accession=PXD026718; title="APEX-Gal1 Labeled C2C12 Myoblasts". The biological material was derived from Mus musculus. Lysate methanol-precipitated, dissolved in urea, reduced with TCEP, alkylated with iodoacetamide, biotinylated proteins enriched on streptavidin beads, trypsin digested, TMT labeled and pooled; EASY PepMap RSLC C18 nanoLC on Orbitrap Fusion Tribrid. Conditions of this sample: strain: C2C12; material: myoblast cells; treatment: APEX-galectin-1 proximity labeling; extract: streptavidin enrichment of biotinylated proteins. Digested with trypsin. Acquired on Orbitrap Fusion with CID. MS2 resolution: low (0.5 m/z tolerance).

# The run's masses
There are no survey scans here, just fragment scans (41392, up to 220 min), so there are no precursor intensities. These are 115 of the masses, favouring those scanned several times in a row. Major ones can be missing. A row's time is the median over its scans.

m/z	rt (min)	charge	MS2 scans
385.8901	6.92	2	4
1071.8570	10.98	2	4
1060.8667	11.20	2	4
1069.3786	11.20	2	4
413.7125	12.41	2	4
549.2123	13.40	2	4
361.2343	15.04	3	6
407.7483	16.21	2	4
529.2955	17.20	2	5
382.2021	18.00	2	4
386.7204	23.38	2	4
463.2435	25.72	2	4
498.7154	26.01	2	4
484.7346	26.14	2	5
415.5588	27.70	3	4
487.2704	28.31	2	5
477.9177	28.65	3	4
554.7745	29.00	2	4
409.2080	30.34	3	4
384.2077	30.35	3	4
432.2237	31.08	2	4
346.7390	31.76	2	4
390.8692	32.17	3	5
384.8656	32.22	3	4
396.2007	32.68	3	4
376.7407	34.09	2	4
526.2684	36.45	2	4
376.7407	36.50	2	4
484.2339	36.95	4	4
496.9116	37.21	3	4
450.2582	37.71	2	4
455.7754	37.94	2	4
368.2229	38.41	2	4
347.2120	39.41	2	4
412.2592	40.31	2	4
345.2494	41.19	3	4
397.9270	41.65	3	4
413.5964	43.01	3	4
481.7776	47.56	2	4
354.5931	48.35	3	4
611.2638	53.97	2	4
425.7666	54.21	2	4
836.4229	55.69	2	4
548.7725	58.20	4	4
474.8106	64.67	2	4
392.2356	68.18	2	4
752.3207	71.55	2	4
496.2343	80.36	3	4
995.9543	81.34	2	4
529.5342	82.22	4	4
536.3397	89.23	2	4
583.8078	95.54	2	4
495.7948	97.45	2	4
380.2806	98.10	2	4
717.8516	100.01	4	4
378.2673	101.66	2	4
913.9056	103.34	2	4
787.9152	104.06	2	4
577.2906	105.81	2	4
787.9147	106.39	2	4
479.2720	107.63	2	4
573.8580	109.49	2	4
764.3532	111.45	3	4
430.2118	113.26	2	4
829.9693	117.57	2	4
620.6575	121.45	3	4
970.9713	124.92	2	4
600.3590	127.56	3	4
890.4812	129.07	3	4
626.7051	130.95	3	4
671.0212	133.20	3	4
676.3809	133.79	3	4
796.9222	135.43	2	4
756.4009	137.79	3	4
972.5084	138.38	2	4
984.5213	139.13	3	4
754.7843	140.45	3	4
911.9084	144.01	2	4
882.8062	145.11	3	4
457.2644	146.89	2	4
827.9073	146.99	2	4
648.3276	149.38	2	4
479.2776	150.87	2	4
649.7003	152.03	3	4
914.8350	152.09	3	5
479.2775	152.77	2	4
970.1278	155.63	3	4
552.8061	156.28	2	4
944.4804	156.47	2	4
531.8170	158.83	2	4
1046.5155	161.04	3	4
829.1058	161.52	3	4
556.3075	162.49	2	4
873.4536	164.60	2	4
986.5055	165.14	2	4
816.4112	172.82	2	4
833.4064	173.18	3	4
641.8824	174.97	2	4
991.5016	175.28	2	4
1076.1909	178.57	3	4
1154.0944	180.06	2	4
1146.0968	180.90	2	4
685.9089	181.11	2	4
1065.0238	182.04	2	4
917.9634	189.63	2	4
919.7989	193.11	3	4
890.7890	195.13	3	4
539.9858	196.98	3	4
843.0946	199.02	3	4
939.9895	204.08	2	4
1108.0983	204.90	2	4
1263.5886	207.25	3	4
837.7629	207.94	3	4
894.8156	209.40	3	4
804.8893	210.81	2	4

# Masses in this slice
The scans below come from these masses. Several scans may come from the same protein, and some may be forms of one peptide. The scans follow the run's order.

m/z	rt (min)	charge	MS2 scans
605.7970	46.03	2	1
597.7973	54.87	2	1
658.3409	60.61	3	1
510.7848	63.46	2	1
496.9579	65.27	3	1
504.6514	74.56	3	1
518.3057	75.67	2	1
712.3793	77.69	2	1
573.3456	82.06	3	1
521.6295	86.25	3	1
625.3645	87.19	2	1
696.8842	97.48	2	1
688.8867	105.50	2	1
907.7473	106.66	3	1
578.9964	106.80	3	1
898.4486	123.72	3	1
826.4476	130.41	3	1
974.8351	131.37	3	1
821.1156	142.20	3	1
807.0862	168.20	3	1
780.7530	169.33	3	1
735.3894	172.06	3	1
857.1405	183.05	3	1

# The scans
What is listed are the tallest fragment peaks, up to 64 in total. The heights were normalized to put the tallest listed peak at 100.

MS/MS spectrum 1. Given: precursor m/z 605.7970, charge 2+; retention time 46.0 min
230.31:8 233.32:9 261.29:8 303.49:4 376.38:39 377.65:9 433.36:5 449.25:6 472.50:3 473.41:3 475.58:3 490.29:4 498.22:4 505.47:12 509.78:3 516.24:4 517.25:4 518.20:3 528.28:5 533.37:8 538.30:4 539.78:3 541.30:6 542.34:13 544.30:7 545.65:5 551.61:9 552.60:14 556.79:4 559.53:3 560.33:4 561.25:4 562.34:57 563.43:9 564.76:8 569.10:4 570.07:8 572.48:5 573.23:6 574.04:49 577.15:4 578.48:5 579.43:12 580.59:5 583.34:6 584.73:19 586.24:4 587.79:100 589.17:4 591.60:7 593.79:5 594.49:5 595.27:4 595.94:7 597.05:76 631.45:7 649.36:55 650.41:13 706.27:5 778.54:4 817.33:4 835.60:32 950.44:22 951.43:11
Identified fragments:
376.38 y1 +K(tmt)
505.47 y2 +E
778.54 y5 +ESG
835.60 y6 +G
950.44 y7 +D
261.29 b2 +M(ox)I
433.36 b4 +DG
562.34 b5 +E
544.30 b5-H2O
817.33 b8-H2O
233.32 a2
649.36 b6 or y4
597.05 precursor-H2O++
563.43 b5 13C
951.43 y7 13C
Best match: M(ox)IDGESGEK(tmt)
Estimated confidence: 95%

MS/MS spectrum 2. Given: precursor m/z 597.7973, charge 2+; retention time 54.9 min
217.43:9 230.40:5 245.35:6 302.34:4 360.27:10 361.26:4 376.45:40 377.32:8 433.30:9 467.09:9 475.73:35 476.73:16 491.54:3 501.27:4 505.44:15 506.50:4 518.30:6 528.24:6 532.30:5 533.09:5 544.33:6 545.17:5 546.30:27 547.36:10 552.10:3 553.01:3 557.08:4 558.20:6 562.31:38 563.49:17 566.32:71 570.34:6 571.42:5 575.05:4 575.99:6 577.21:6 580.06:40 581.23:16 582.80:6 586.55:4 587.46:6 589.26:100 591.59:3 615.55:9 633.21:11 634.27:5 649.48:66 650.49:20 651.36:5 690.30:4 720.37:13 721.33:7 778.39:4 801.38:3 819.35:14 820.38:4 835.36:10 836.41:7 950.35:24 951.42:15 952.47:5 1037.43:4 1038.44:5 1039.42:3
Compared with scan 1, this peptide measures about 16.00 Da lighter. Shared peaks include that scan's y1, y2, y5, y6 and y7. Moved by the same mass: that scan's b2 to 245.35, b5 to 546.30.
Identified fragments:
376.45 y1 +K(tmt)
505.44 y2 +E
562.31 y3 +G
649.48 y4 +S
778.39 y5 +E
835.36 y6 +G
950.35 y7 +D
475.73 y7++
245.35 b2 +MI
360.27 b3 +D
546.30 b5 +GE
633.21 b6 +S
690.30 b7 +G
819.35 b8 +E
544.33 y3-H2O
528.24 b5-H2O
801.38 b8-H2O
217.43 a2
518.30 a5
589.26 precursor-H2O++
377.32 y1 13C
506.50 y2 13C
547.36 b5 13C
563.49 y3 13C
634.27 b6 13C
650.49 y4 13C
820.38 b8 13C
836.41 y6 13C
951.42 y7 13C
Best match: MIDGESGEK(tmt)
Estimated confidence: 99%

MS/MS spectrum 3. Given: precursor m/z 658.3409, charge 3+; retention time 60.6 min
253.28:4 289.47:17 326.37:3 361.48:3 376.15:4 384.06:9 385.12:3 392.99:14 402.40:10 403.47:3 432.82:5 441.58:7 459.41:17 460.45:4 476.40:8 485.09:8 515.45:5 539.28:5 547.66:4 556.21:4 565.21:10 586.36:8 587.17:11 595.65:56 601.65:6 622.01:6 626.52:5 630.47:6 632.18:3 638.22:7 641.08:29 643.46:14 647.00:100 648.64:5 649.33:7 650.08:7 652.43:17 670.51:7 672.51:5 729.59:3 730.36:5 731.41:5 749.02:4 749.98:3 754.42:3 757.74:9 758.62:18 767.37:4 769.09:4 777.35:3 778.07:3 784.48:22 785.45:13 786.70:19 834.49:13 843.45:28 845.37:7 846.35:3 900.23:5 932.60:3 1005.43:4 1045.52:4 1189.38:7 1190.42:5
Identified fragments:
289.47 y2 +NR
402.40 y3 +I
515.45 y4 +L
630.47 y5 +D
1005.43 y8 +C(cam)NT
595.65 y10++ +PS
757.74 y13++ +PNN
459.41 b2 +K(tmt)T
670.51 b4 +PN
784.48 b5 +N
392.99 b5++
485.09 b7++ +PS
565.21 b8++ +C(cam)
622.01 b9++ +N
672.51 b10++ +T
786.70 b12++ +DL
900.23 b14++ +IN
586.36 y10-H2O++
643.46 y11-H2O++
403.47 y3 13C
460.45 b2 13C
785.45 b5 13C
Best match: K(tmt)TPNNPSC(cam)NTDLINR
Estimated confidence: 95%

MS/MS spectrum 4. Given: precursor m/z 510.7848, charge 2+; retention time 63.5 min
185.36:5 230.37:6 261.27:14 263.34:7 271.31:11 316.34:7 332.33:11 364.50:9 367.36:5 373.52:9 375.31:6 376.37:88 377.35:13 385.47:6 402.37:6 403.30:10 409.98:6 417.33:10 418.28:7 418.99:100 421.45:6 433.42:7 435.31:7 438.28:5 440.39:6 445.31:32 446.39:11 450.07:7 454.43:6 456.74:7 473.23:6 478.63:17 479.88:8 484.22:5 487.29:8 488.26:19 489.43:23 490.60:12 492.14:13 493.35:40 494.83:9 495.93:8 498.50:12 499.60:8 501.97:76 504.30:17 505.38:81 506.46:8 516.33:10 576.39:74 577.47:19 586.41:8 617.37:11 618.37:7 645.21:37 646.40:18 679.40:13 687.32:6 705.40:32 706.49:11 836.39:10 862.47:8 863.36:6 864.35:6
Identified fragments:
376.37 y1 +K(tmt)
505.38 y2 +E
576.39 y3 +A
705.40 y4 +E
836.39 y5 +M
418.99 y5++
454.43 y6++ +A
316.34 b3 +LAM
445.31 b4 +E
516.33 b5 +A
645.21 b6 +E
487.29 y2-H2O
617.37 a6
488.26 a5 or y2-NH3
501.97 precursor-H2O++
377.35 y1 13C
446.39 b4 13C
506.46 y2 13C
577.47 y3 13C
646.40 b6 13C
706.49 y4 13C
Best match: LAMEAEK(tmt)
Estimated confidence: 99%

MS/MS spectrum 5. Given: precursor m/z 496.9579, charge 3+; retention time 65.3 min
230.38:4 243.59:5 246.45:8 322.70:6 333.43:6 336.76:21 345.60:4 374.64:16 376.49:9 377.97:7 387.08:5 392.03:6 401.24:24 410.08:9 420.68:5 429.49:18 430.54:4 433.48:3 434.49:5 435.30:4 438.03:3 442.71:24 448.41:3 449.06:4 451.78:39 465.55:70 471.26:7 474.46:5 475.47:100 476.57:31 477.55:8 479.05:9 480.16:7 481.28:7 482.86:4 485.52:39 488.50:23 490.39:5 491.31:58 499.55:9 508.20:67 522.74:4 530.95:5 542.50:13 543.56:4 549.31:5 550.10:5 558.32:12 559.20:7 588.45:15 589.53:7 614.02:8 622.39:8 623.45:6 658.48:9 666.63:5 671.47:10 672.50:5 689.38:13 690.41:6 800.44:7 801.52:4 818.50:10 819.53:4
Identified fragments:
475.47 y4
588.45 y5 +I
689.38 y6 +T
818.50 y7 +E
410.08 y7++
474.46 y8++ +E
530.95 y9++ +L
429.49 b2 +AK(tmt)
542.50 b3 +L
671.47 b4 +E
508.20 b7++ +ETI
558.32 b8++ +T
622.39 b9++ +Q
465.55 y8-H2O++
491.31 precursor-H2O+++
430.54 b2 13C
476.57 y4 13C
543.56 b3 13C
589.53 y5 13C
672.50 b4 13C
690.41 y6 13C
819.53 y7 13C
Best match: AK(tmt)LEETITQAR
Estimated confidence: 99%

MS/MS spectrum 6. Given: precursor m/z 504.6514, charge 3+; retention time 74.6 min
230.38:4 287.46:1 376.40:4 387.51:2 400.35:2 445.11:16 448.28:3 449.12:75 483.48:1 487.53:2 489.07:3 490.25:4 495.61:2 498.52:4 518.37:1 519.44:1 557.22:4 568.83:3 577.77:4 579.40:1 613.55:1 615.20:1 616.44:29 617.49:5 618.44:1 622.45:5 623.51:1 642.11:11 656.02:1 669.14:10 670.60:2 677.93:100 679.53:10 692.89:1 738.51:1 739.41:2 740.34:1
Identified fragments:
376.40 y1 +K(tmt)
449.12 y3++ +YK(tmt)
557.22 y5++ +TD
400.35 b2 +(tmt)-GI
616.44 b4 +TD
568.83 b6++ +YK(tmt)
617.49 b4 13C
Best match: (tmt)-GITDYK(tmt)K(tmt)
Estimated confidence: 90%

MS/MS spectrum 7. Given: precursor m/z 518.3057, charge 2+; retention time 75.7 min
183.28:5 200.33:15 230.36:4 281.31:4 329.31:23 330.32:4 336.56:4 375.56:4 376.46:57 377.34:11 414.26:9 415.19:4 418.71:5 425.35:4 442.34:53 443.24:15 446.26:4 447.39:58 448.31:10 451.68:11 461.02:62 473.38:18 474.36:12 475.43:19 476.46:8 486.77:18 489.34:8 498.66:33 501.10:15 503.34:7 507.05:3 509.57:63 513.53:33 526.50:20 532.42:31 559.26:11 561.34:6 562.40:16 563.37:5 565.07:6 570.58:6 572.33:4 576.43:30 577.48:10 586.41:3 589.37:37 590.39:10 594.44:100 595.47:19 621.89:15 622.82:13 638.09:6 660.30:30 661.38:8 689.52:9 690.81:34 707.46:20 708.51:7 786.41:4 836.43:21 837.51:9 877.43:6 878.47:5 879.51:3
Identified fragments:
376.46 y1 +K(tmt)
447.39 y2 +A
594.44 y3 +F
707.46 y4 +I
836.43 y5 +E
200.33 b2 +AQ
329.31 b3 +E
442.34 b4 +I
589.37 b5 +F
660.30 b6 +A
576.43 y3-H2O
183.28 b2-NH3
425.35 b4-NH3
572.33 b5-NH3
561.34 a5
509.57 precursor-H2O++
377.34 y1 13C
443.24 b4 13C
448.31 y2 13C
577.48 y3-H2O 13C
590.39 b5 13C
595.47 y3 13C
661.38 b6 13C
708.51 y4 13C
837.51 y5 13C
Best match: AQEIFAK(tmt)
Estimated confidence: 98%

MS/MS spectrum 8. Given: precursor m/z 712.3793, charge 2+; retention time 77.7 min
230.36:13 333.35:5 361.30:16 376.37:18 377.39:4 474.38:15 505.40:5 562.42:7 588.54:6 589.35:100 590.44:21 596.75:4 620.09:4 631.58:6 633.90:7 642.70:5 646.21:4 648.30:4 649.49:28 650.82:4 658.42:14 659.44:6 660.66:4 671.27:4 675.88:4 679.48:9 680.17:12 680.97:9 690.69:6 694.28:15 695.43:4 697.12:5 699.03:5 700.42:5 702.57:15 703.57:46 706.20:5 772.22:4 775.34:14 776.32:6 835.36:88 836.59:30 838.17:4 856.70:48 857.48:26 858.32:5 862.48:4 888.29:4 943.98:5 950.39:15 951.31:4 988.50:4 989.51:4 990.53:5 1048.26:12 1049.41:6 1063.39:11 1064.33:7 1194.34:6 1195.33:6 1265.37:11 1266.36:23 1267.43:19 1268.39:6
Compared with scan 2, the neutral mass is about 229.16 Da heavier. Shared peaks include scan 2's y1, y2, y3, y4, y6 and y7. Moved by the same mass: that scan's b2 to 474.38, b3 to 589.35, b5 to 775.34, b6 to 862.48, b8 to 1048.26.
Identified fragments:
376.37 y1 +K(tmt)
505.40 y2 +E
562.42 y3 +G
649.49 y4 +S
835.36 y6 +GE
950.39 y7 +D
1063.39 y8 +I
361.30 b1 +(tmt)-M
474.38 b2 +I
589.35 b3 +D
646.21 b4 +G
775.34 b5 +E
862.48 b6 +S
1048.26 b8 +GE
333.35 a1
703.57 precursor-H2O++
377.39 y1 13C
590.44 b3 13C
776.32 b5 13C
951.31 y7 13C
1049.41 b8 13C
1064.33 y8 13C
Best match: (tmt)-MIDGESGEK(tmt)
Estimated confidence: 99%

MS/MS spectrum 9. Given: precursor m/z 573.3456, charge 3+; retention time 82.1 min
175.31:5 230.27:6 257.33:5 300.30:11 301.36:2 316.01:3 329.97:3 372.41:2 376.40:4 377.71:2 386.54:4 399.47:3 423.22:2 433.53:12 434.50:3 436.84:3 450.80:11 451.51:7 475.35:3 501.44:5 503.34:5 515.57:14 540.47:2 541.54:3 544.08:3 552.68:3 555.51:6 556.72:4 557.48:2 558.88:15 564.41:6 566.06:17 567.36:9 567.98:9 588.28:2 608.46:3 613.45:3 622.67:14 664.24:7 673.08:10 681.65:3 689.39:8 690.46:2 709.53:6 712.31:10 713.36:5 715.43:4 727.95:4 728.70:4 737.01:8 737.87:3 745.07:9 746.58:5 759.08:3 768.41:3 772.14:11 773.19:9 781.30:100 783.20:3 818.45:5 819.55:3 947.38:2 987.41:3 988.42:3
Compared with scan 5, this peptide measures about 229.16 Da heavier. The peaks in common include scan 5's y4, y5, y6 and y7. Moved by the same mass, divided by the ion's charge: that scan's b7++ to 622.67, b8++ to 673.08, b9++ to 737.01.
Identified fragments:
475.35 y4
588.28 y5 +I
689.39 y6 +T
818.45 y7 +E
947.38 y8 +E
709.53 y10++ +K(tmt)L
450.80 b4++
515.57 b5++ +E
566.06 b6++ +T
622.67 b7++ +I
673.08 b8++ +T
737.01 b9++ +Q
567.36 precursor-H2O+++
690.46 y6 13C
819.55 y7 13C
Best match: (tmt)-AK(tmt)LEETITQAR
Estimated confidence: 99%

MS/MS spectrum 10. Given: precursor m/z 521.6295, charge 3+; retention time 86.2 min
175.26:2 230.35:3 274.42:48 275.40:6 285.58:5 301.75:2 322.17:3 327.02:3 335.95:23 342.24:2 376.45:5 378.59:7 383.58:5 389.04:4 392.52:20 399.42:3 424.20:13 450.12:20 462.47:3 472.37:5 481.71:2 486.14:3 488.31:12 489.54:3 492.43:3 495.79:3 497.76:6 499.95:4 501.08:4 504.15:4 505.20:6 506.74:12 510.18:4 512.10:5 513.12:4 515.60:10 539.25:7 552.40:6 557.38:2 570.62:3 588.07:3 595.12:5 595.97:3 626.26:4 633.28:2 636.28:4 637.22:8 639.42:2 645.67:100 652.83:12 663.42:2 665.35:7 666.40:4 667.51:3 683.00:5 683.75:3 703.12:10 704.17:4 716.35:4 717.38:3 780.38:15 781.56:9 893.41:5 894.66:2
Identified fragments:
175.26 y1 +R
274.42 y2 +V
552.40 y4 +YD
665.35 y5 +L
780.38 y6 +D
893.41 y7 +I
683.00 y9++ +NK(tmt)
488.31 y10+++ +P
335.95 b4++
392.52 b5++ +I
506.74 b7++ +DL
645.67 b9++ +YD
515.60 precursor-H2O+++
666.40 y5 13C
781.56 y6 13C
Best match: TPNK(tmt)IDLYDVR
Estimated confidence: 99%

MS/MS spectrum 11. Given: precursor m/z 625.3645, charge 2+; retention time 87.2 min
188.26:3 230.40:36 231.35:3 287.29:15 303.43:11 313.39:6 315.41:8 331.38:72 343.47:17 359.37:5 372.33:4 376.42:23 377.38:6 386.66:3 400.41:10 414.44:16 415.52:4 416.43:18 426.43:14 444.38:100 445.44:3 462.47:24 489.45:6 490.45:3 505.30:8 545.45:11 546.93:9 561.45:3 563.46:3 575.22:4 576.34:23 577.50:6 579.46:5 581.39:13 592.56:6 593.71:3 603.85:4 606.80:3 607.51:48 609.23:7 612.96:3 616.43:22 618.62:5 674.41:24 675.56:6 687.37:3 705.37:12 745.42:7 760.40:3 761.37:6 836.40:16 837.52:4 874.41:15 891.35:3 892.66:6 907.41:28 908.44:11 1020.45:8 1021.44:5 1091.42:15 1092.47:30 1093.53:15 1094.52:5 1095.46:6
Against scan 4, the neutral mass is about 229.16 Da heavier. The peaks in common include that scan's y1, y2, y3, y4 and y5. Moved by the same mass: that scan's b3 to 545.45, b4 to 674.41, b5 to 745.42, b6 to 874.41.
Identified fragments:
376.42 y1 +K(tmt)
505.30 y2 +E
576.34 y3 +A
705.37 y4 +E
836.40 y5 +M
907.41 y6 +A
343.47 b1 +(tmt)-L
414.44 b2 +A
545.45 b3 +M
674.41 b4 +E
745.42 b5 +A
874.41 b6 +E
359.37 y1-NH3
687.37 y4-H2O
315.41 a1
616.43 precursor-H2O++
377.38 y1 13C
415.52 b2 13C
577.50 y3 13C
675.56 b4 13C
837.52 y5 13C
908.44 y6 13C
Best match: (tmt)-LAMEAEK(tmt)
Estimated confidence: 99%

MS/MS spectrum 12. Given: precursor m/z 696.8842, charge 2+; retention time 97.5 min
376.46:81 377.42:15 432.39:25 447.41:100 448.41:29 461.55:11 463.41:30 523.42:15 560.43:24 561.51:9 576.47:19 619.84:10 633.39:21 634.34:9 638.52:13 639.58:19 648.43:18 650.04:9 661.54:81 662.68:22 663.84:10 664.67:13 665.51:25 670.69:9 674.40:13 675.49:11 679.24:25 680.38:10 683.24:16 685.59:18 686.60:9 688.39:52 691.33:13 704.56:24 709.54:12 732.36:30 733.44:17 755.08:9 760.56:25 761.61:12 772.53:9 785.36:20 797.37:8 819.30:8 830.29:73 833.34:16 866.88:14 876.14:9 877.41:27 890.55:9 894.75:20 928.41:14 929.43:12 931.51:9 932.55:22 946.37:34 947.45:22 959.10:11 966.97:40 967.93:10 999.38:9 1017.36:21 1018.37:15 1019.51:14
Identified fragments:
376.46 y1 +K(tmt)
447.41 y2 +A
560.43 y3 +L
661.54 y4 +T
760.56 y5 +V
633.39 b5
732.36 b6 +V
833.34 b7 +T
946.37 b8 +L
928.41 b8-H2O
377.42 y1 13C
448.41 y2 13C
561.51 y3 13C
634.34 b5 13C
662.68 y4 13C
733.44 b6 13C
761.61 y5 13C
947.45 b8 13C
Best match: M(ox)QEDLVTLAK(tmt)
Estimated confidence: 99%

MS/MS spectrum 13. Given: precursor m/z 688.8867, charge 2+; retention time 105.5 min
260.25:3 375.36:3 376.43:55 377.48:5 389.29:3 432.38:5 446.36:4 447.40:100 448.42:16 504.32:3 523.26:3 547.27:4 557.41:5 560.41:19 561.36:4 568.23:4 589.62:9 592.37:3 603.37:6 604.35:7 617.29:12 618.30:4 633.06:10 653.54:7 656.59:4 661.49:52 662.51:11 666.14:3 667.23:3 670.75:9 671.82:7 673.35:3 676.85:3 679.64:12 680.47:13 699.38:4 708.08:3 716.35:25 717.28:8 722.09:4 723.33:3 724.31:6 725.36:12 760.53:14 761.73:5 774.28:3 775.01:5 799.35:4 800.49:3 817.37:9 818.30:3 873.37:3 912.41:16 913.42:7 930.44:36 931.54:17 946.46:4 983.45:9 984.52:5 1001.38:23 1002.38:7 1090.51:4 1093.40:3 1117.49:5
Compared with scan 12, this peptide measures about 15.99 Da lighter. Recurring here: scan 12's y1, y2, y3, y4 and y5. Shifted by that mass: scan 12's b5 to 617.29, b6 to 716.35, b7 to 817.37, b8 to 930.44.
Identified fragments:
376.43 y1 +K(tmt)
447.40 y2 +A
560.41 y3 +L
661.49 y4 +T
760.53 y5 +V
260.25 b2 +MQ
389.29 b3 +E
504.32 b4 +D
617.29 b5 +L
716.35 b6 +V
817.37 b7 +T
930.44 b8 +L
1001.38 b9 +A
699.38 b6-NH3
799.35 b7-H2O
912.41 b8-H2O
983.45 b9-H2O
377.48 y1 13C
448.42 y2 13C
561.36 y3 13C
618.30 b5 13C
662.51 y4 13C
717.28 b6 13C
818.30 b7 13C
931.54 b8 13C
1002.38 b9 13C
Best match: MQEDLVTLAK(tmt)
Estimated confidence: 99%

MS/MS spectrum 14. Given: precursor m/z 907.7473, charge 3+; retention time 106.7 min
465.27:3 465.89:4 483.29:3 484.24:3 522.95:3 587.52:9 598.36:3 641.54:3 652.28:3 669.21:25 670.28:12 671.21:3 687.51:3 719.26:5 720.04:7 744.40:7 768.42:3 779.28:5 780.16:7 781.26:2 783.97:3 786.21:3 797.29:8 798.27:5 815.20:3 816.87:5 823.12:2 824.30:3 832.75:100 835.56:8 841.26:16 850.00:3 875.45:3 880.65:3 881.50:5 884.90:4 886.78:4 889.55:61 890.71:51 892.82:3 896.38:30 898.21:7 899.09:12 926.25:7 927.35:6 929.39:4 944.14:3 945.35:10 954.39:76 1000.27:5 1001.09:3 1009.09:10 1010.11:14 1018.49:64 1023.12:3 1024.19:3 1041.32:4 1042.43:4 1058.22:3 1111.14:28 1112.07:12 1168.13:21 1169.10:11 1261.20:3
Identified fragments:
929.39 y5
783.97 y10++
832.75 y11++ +P
889.55 y12++ +N
954.39 y13++ +E
1111.14 y15++ +WQ
1168.13 y16++ +N
1261.20 y18++ +GE
841.26 y18+++
815.20 b7
1009.09 y14-H2O++
797.29 b7-H2O
587.52 y7++ or y12-H2O+++
669.21 b6-H2O or y8++
945.35 y13-H2O++ or y13-NH3++
Best match: EAGENWQENPETYEDSFYK(tmt)R
Estimated confidence: 99%

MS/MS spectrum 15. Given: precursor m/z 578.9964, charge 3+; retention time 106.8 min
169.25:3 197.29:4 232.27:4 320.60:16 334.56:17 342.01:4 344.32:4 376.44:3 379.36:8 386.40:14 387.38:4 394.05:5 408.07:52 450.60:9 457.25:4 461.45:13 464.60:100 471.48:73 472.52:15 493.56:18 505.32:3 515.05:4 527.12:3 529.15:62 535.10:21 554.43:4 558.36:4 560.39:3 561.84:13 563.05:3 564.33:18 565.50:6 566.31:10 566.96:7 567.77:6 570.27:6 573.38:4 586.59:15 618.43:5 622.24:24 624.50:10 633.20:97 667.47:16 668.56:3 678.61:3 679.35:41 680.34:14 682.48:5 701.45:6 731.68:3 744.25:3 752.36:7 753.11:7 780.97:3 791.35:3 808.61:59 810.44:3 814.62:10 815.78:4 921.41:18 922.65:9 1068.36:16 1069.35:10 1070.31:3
Identified fragments:
232.27 y2 +GR
379.36 y3 +F
564.33 y5 +AN
679.35 y6 +D
808.61 y7 +E
921.41 y8 +I
461.45 y8++
1068.36 y9 +F
535.10 y9++
633.20 y11++ +PV
471.48 b2 +IK(tmt)
667.47 b4 +PV
334.56 b4++
814.62 b5 +F
408.07 b5++
464.60 b6++ +I
529.15 b7++ +E
586.59 b8++ +D
622.24 b9++ +A
752.36 b11++ +NF
780.97 b12++ +G
472.52 b2 13C
565.50 y5 13C
668.56 b4 13C
680.34 y6 13C
815.78 b5 13C
1069.35 y9 13C
Best match: IK(tmt)PVFIEDANFGR
Estimated confidence: 99%

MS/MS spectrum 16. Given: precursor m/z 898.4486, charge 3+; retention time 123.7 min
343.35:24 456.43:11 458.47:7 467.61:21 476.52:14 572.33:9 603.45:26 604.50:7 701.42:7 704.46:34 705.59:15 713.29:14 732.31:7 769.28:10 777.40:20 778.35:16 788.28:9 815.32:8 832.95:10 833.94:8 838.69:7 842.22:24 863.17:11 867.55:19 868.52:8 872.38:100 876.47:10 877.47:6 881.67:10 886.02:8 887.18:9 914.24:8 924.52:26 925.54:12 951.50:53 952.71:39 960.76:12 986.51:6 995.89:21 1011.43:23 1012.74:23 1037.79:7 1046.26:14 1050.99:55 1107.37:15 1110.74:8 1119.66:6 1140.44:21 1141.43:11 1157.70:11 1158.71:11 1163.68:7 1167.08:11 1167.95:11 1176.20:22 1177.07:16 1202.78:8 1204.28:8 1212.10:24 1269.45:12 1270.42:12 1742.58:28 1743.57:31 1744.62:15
Identified fragments:
343.35 y3 +APR
456.43 y4 +I
603.45 y5 +F
704.46 y6 +T
867.55 y7 +Y
924.52 y8 +G
1011.43 y9 +S
1140.44 y10 +E
1269.45 y11 +E
1742.58 y15
872.38 y15++
1050.99 y16++ +K(tmt)
1107.37 y17++ +L
1157.70 y18++ +T
951.50 b6
476.52 b6++
1163.68 b8 +PD
713.29 b10++ +NF
777.40 b11++ +E
842.22 b12++ +E
914.24 b14++ +SG
995.89 b15++ +Y
1046.26 b16++ +T
1119.66 b17++ +F
1176.20 b18++ +I
863.17 y15-H2O++
832.95 b12-H2O++
876.47 b13-H2O++
986.51 b15-H2O++
1110.74 b17-H2O++
1167.08 b18-H2O++
1202.78 b19-H2O++
604.50 y5 13C
705.59 y6 13C
868.52 y7 13C
925.54 y8 13C
1141.43 y10 13C
1270.42 y11 13C
1743.57 y15 13C
Best match: YSETLK(tmt)PDNFEESGYTFIAPR
Estimated confidence: 99%

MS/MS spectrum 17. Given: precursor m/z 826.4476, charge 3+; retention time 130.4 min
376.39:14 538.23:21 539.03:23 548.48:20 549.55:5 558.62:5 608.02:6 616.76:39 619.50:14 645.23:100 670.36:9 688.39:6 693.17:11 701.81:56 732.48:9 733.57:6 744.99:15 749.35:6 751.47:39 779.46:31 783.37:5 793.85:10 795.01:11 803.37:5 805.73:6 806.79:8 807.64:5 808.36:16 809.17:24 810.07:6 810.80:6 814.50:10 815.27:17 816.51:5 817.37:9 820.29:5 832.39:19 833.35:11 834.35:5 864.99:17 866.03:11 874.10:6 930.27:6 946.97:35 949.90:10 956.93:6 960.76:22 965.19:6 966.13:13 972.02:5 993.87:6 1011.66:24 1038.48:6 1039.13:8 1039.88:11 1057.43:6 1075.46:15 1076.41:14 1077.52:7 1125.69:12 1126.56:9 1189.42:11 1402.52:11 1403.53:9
Identified fragments:
376.39 y1 +K(tmt)
548.48 y3 +GD
619.50 y4 +A
732.48 y5 +L
616.76 y9++
645.23 y10++ +G
808.36 y13++ +DVL
946.97 y15++ +YL
1125.69 y18++ +TQE
749.35 b6
930.27 b16++
814.50 y6-NH3
815.27 b14-H2O++
701.81 y11++ or b12++
1075.46 y17++ or y8
549.55 y3 13C
Best match: INTQEYLDVLGRPM(ox)VLAGDK(tmt)
Estimated confidence: 95%

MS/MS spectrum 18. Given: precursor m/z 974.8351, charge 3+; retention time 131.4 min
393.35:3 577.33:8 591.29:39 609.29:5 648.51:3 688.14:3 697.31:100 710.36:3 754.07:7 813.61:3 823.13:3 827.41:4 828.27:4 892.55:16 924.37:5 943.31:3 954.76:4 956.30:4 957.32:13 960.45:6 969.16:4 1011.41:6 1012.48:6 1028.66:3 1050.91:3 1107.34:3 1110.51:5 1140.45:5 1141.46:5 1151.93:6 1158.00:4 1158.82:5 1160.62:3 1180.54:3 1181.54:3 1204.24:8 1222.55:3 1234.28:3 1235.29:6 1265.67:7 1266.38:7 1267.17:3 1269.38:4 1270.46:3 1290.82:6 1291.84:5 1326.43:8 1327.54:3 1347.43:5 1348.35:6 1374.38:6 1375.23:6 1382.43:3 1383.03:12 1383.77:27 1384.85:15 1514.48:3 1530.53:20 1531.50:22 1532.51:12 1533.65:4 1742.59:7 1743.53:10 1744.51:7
Relative to scan 16, this peptide measures about 229.16 Da heavier. Recurring here: scan 16's y8, y9, y10, y11 and y15. Shifted by that mass, divided by the ion's charge: scan 16's b6 to 1180.54, b10++ to 827.41, b14++ to 1028.66, b16++ to 1160.62.
Identified fragments:
924.37 y8
1011.41 y9 +S
1140.45 y10 +E
1269.38 y11 +E
1530.53 y13 +NF
1742.59 y15 +PD
1265.67 y20++
609.29 b3 +(tmt)-YSE
710.36 b4 +T
1180.54 b6 +LK(tmt)
697.31 b8++ +PD
827.41 b10++ +NF
956.30 b12++ +EE
1028.66 b14++ +SG
1160.62 b16++ +YT
1326.43 b19++ +FIA
591.29 b6++ or b3-H2O
1141.46 y10 13C
1181.54 b6 13C
1270.46 y11 13C
1531.50 y13 13C
Best match: (tmt)-YSETLK(tmt)PDNFEESGYTFIAPR
Estimated confidence: 99%

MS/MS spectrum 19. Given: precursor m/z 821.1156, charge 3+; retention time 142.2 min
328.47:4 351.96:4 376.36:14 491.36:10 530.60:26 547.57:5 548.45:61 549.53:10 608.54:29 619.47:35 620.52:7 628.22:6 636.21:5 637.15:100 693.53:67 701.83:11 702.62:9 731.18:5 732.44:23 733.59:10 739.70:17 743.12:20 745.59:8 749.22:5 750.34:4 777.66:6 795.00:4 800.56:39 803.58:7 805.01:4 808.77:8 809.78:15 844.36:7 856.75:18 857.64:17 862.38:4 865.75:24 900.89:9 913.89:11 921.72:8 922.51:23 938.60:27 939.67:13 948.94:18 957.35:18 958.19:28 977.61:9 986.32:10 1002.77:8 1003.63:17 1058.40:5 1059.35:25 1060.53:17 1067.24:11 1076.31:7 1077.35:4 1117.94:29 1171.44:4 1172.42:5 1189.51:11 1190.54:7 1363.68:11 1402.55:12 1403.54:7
Compared with scan 17, the neutral mass is about 16.00 Da lighter. The peaks in common include scan 17's b6, y1, y3, y4 and y5. Shifted by that mass, divided by the ion's charge: that scan's y9++ to 608.54, y10++ to 637.15, y13++ to 800.56, y15++ to 938.60, y18++ to 1117.94.
Identified fragments:
376.36 y1 +K(tmt)
491.36 y2 +D
548.45 y3 +G
619.47 y4 +A
732.44 y5 +L
530.60 y8++ +PMV
608.54 y9++ +R
637.15 y10++ +G
693.53 y11++ +L
743.12 y12++ +V
800.56 y13++ +D
938.60 y15++ +YL
1067.24 y17++ +QE
1117.94 y18++ +T
745.59 y18+++
749.22 b6
862.38 b7 +L
977.61 b8 +D
1189.51 b10 +VL
701.83 b12++ +GR
865.75 b15++ +PMV
986.32 b18++ +LAG
844.36 b7-H2O
549.53 y3 13C
620.52 y4 13C
733.59 y5 13C
1190.54 b10 13C
Best match: INTQEYLDVLGRPMVLAGDK(tmt)
Estimated confidence: 99%

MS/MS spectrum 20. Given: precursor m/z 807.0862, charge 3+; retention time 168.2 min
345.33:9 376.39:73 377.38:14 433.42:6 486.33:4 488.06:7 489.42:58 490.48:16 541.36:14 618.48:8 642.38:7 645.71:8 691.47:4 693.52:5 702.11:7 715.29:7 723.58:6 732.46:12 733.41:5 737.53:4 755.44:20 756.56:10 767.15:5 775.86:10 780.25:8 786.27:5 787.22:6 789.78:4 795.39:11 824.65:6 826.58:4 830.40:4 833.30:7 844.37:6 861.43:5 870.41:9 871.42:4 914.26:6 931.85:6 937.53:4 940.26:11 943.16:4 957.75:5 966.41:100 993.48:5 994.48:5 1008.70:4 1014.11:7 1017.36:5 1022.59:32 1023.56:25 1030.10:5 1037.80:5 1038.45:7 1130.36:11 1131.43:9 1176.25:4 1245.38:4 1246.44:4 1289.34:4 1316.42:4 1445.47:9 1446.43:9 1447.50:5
Identified fragments:
376.39 y1 +K(tmt)
489.42 y2 +I
618.48 y3 +E
732.46 y4 +N
861.43 y5 +E
702.11 y10++
775.86 y11++ +F
940.26 y14++ +TLD
345.33 b3 +SQE
541.36 b5 +PV
642.38 b6 +T
755.44 b7 +L
870.41 b8 +D
1017.36 b9 +F
723.58 b13++
780.25 b14++ +L
966.41 b17++ +ENE
1022.59 b18++ +I
377.38 y1 13C
490.48 y2 13C
733.41 y4 13C
756.56 b7 13C
871.42 b8 13C
Best match: SQEPVTLDFLDAELENEIK(tmt)
Estimated confidence: 99%

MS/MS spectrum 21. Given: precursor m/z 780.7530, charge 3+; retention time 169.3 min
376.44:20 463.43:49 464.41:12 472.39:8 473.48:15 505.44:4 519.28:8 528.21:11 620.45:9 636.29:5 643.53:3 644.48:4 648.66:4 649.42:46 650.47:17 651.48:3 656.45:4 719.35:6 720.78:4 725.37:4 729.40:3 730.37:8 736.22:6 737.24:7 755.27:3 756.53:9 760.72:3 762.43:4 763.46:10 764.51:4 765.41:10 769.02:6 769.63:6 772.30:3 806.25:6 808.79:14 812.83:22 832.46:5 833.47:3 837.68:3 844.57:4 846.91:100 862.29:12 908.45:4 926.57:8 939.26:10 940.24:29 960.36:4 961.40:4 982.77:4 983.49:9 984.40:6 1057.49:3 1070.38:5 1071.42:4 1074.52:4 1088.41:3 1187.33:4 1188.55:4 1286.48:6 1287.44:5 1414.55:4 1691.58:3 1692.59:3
Identified fragments:
376.44 y1 +K(tmt)
463.43 y2 +S
649.42 y3 +W
812.83 y4 +Y
926.57 y5 +N
528.21 y6++ +Q
806.25 y11++
730.37 b7
473.48 b9++ +TN
1074.52 b10 +E
846.91 b15++
983.49 b17++ +WS
837.68 b15-H2O++
464.41 y2 13C
650.47 y3 13C
Best match: ILLDAGFTNELVQNYWSK(tmt)
Estimated confidence: 99%

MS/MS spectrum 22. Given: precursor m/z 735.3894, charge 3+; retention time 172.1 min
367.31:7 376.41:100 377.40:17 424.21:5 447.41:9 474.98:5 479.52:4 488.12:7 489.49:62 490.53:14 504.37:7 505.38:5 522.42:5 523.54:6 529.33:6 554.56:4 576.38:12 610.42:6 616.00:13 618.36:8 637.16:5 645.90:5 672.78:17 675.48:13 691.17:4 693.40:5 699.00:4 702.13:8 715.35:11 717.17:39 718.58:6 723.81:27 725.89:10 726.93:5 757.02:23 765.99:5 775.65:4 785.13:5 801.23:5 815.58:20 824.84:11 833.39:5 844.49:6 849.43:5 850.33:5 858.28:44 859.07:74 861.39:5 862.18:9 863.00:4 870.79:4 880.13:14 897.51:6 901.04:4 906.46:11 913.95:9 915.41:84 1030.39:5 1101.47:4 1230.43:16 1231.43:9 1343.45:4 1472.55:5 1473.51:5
Compared with scan 20, this peptide measures about 215.09 Da lighter. Recurring here: that scan's y1, y2, y3, y5, y10++ and y11++. Moved by the same mass, divided by the ion's charge: that scan's b13++ to 616.00 (b11++ here), b14++ to 672.78 (b12++ here).
Identified fragments:
376.41 y1 +K(tmt)
489.49 y2 +I
618.36 y3 +E
861.39 y5 +EN
702.13 y10++
775.65 y11++ +F
1030.39 b9
1101.47 b10 +A
1230.43 b11 +E
616.00 b11++
672.78 b12++ +L
1472.55 b13 +E
858.28 b15++ +NE
715.35 y4-NH3
844.49 y5-NH3
522.42 b5-H2O
897.51 b8-H2O
849.43 b15-H2O++
915.41 b8 or b16++
377.40 y1 13C
490.53 y2 13C
1231.43 b11 13C
1473.51 b13 13C
Best match: EPVTLDFLDAELENEIK(tmt)
Estimated confidence: 99%

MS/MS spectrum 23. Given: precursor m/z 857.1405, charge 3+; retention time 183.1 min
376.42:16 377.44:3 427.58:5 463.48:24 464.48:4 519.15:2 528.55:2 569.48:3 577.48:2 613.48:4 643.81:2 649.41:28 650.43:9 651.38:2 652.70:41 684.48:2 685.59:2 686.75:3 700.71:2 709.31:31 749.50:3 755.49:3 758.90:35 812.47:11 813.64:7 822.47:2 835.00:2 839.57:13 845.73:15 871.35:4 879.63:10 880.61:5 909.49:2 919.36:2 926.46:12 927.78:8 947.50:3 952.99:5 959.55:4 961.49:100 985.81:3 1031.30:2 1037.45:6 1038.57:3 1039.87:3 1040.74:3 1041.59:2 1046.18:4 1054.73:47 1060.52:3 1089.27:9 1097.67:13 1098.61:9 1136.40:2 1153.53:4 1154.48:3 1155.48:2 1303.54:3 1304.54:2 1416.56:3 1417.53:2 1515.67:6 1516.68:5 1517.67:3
Against scan 21, the neutral mass is about 229.16 Da heavier. The peaks in common include that scan's y1, y2, y3 and y5. Shifted by that mass, divided by the ion's charge: that scan's b7 to 959.55, b10 to 1303.54, b15++ to 961.49, b17++ to 1097.67.
Identified fragments:
376.42 y1 +K(tmt)
463.48 y2 +S
649.41 y3 +W
926.46 y5 +NY
1054.73 y6 +Q
1153.53 y7 +V
569.48 b3 +(tmt)-ILL
684.48 b4 +D
959.55 b7 +AGF
1060.52 b8 +T
1303.54 b10 +NE
652.70 b10++
709.31 b11++ +L
758.90 b12++ +V
822.47 b13++ +Q
961.49 b15++ +NY
1097.67 b17++ +WS
909.49 y5-NH3
1037.45 y6-NH3
749.50 b12-H2O++
812.47 y4 or b6
879.63 y12++ or b14++
377.44 y1 13C
464.48 y2 13C
650.43 y3 13C
1038.57 y6-NH3 13C
1154.48 y7 13C
1304.54 b10 13C
Best match: (tmt)-ILLDAGFTNELVQNYWSK(tmt)
Estimated confidence: 99%

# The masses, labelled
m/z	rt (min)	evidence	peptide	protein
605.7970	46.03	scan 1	M(ox)IDGESGEK(tmt)	Cacna2d1
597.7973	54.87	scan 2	MIDGESGEK(tmt)	Cacna2d1
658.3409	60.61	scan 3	K(tmt)TPNNPSC(cam)NTDLINR	Cacna2d1
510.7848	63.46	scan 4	LAMEAEK(tmt)	Cacna2d1
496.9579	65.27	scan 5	AK(tmt)LEETITQAR	Cacna2d1
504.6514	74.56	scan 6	(tmt)-GITDYK(tmt)K(tmt)	Cacna2d1
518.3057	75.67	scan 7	AQEIFAK(tmt)	Cacna2d1
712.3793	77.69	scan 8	(tmt)-MIDGESGEK(tmt)	Cacna2d1
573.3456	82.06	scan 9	(tmt)-AK(tmt)LEETITQAR	Cacna2d1
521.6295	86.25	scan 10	TPNK(tmt)IDLYDVR	Cacna2d1
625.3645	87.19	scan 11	(tmt)-LAMEAEK(tmt)	Cacna2d1
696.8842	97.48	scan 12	M(ox)QEDLVTLAK(tmt)	Cacna2d1
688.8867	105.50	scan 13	MQEDLVTLAK(tmt)	Cacna2d1
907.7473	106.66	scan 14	EAGENWQENPETYEDSFYK(tmt)R	Cacna2d1
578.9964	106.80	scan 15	IK(tmt)PVFIEDANFGR	Cacna2d1
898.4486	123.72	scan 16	YSETLK(tmt)PDNFEESGYTFIAPR	Cacna2d1
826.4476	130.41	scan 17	INTQEYLDVLGRPM(ox)VLAGDK(tmt)	Cacna2d1
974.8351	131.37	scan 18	(tmt)-YSETLK(tmt)PDNFEESGYTFIAPR	Cacna2d1
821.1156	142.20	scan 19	INTQEYLDVLGRPMVLAGDK(tmt)	Cacna2d1
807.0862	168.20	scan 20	SQEPVTLDFLDAELENEIK(tmt)	Cacna2d1
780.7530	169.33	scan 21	ILLDAGFTNELVQNYWSK(tmt)	Cacna2d1
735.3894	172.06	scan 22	EPVTLDFLDAELENEIK(tmt)	Cacna2d1
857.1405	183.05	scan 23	(tmt)-ILLDAGFTNELVQNYWSK(tmt)	Cacna2d1

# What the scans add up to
- Scans 1, 2, 3, 4, 5, 6, 7, 8, 9, 10, 11, 12, 13, 14, 15, 16, 17, 18, 19, 20, 21, 22 and 23: 15 peptides of Voltage-dependent calcium channel subunit alpha-2/delta-1 (Cacna2d1, O08532). These scans cover residues 40-49, 100-106, 145-157, 229-239, 329-335, 369-375, 421-440, 553-571, 578-586, 633-664, 690-722 and 747-766 of its 1103 residues.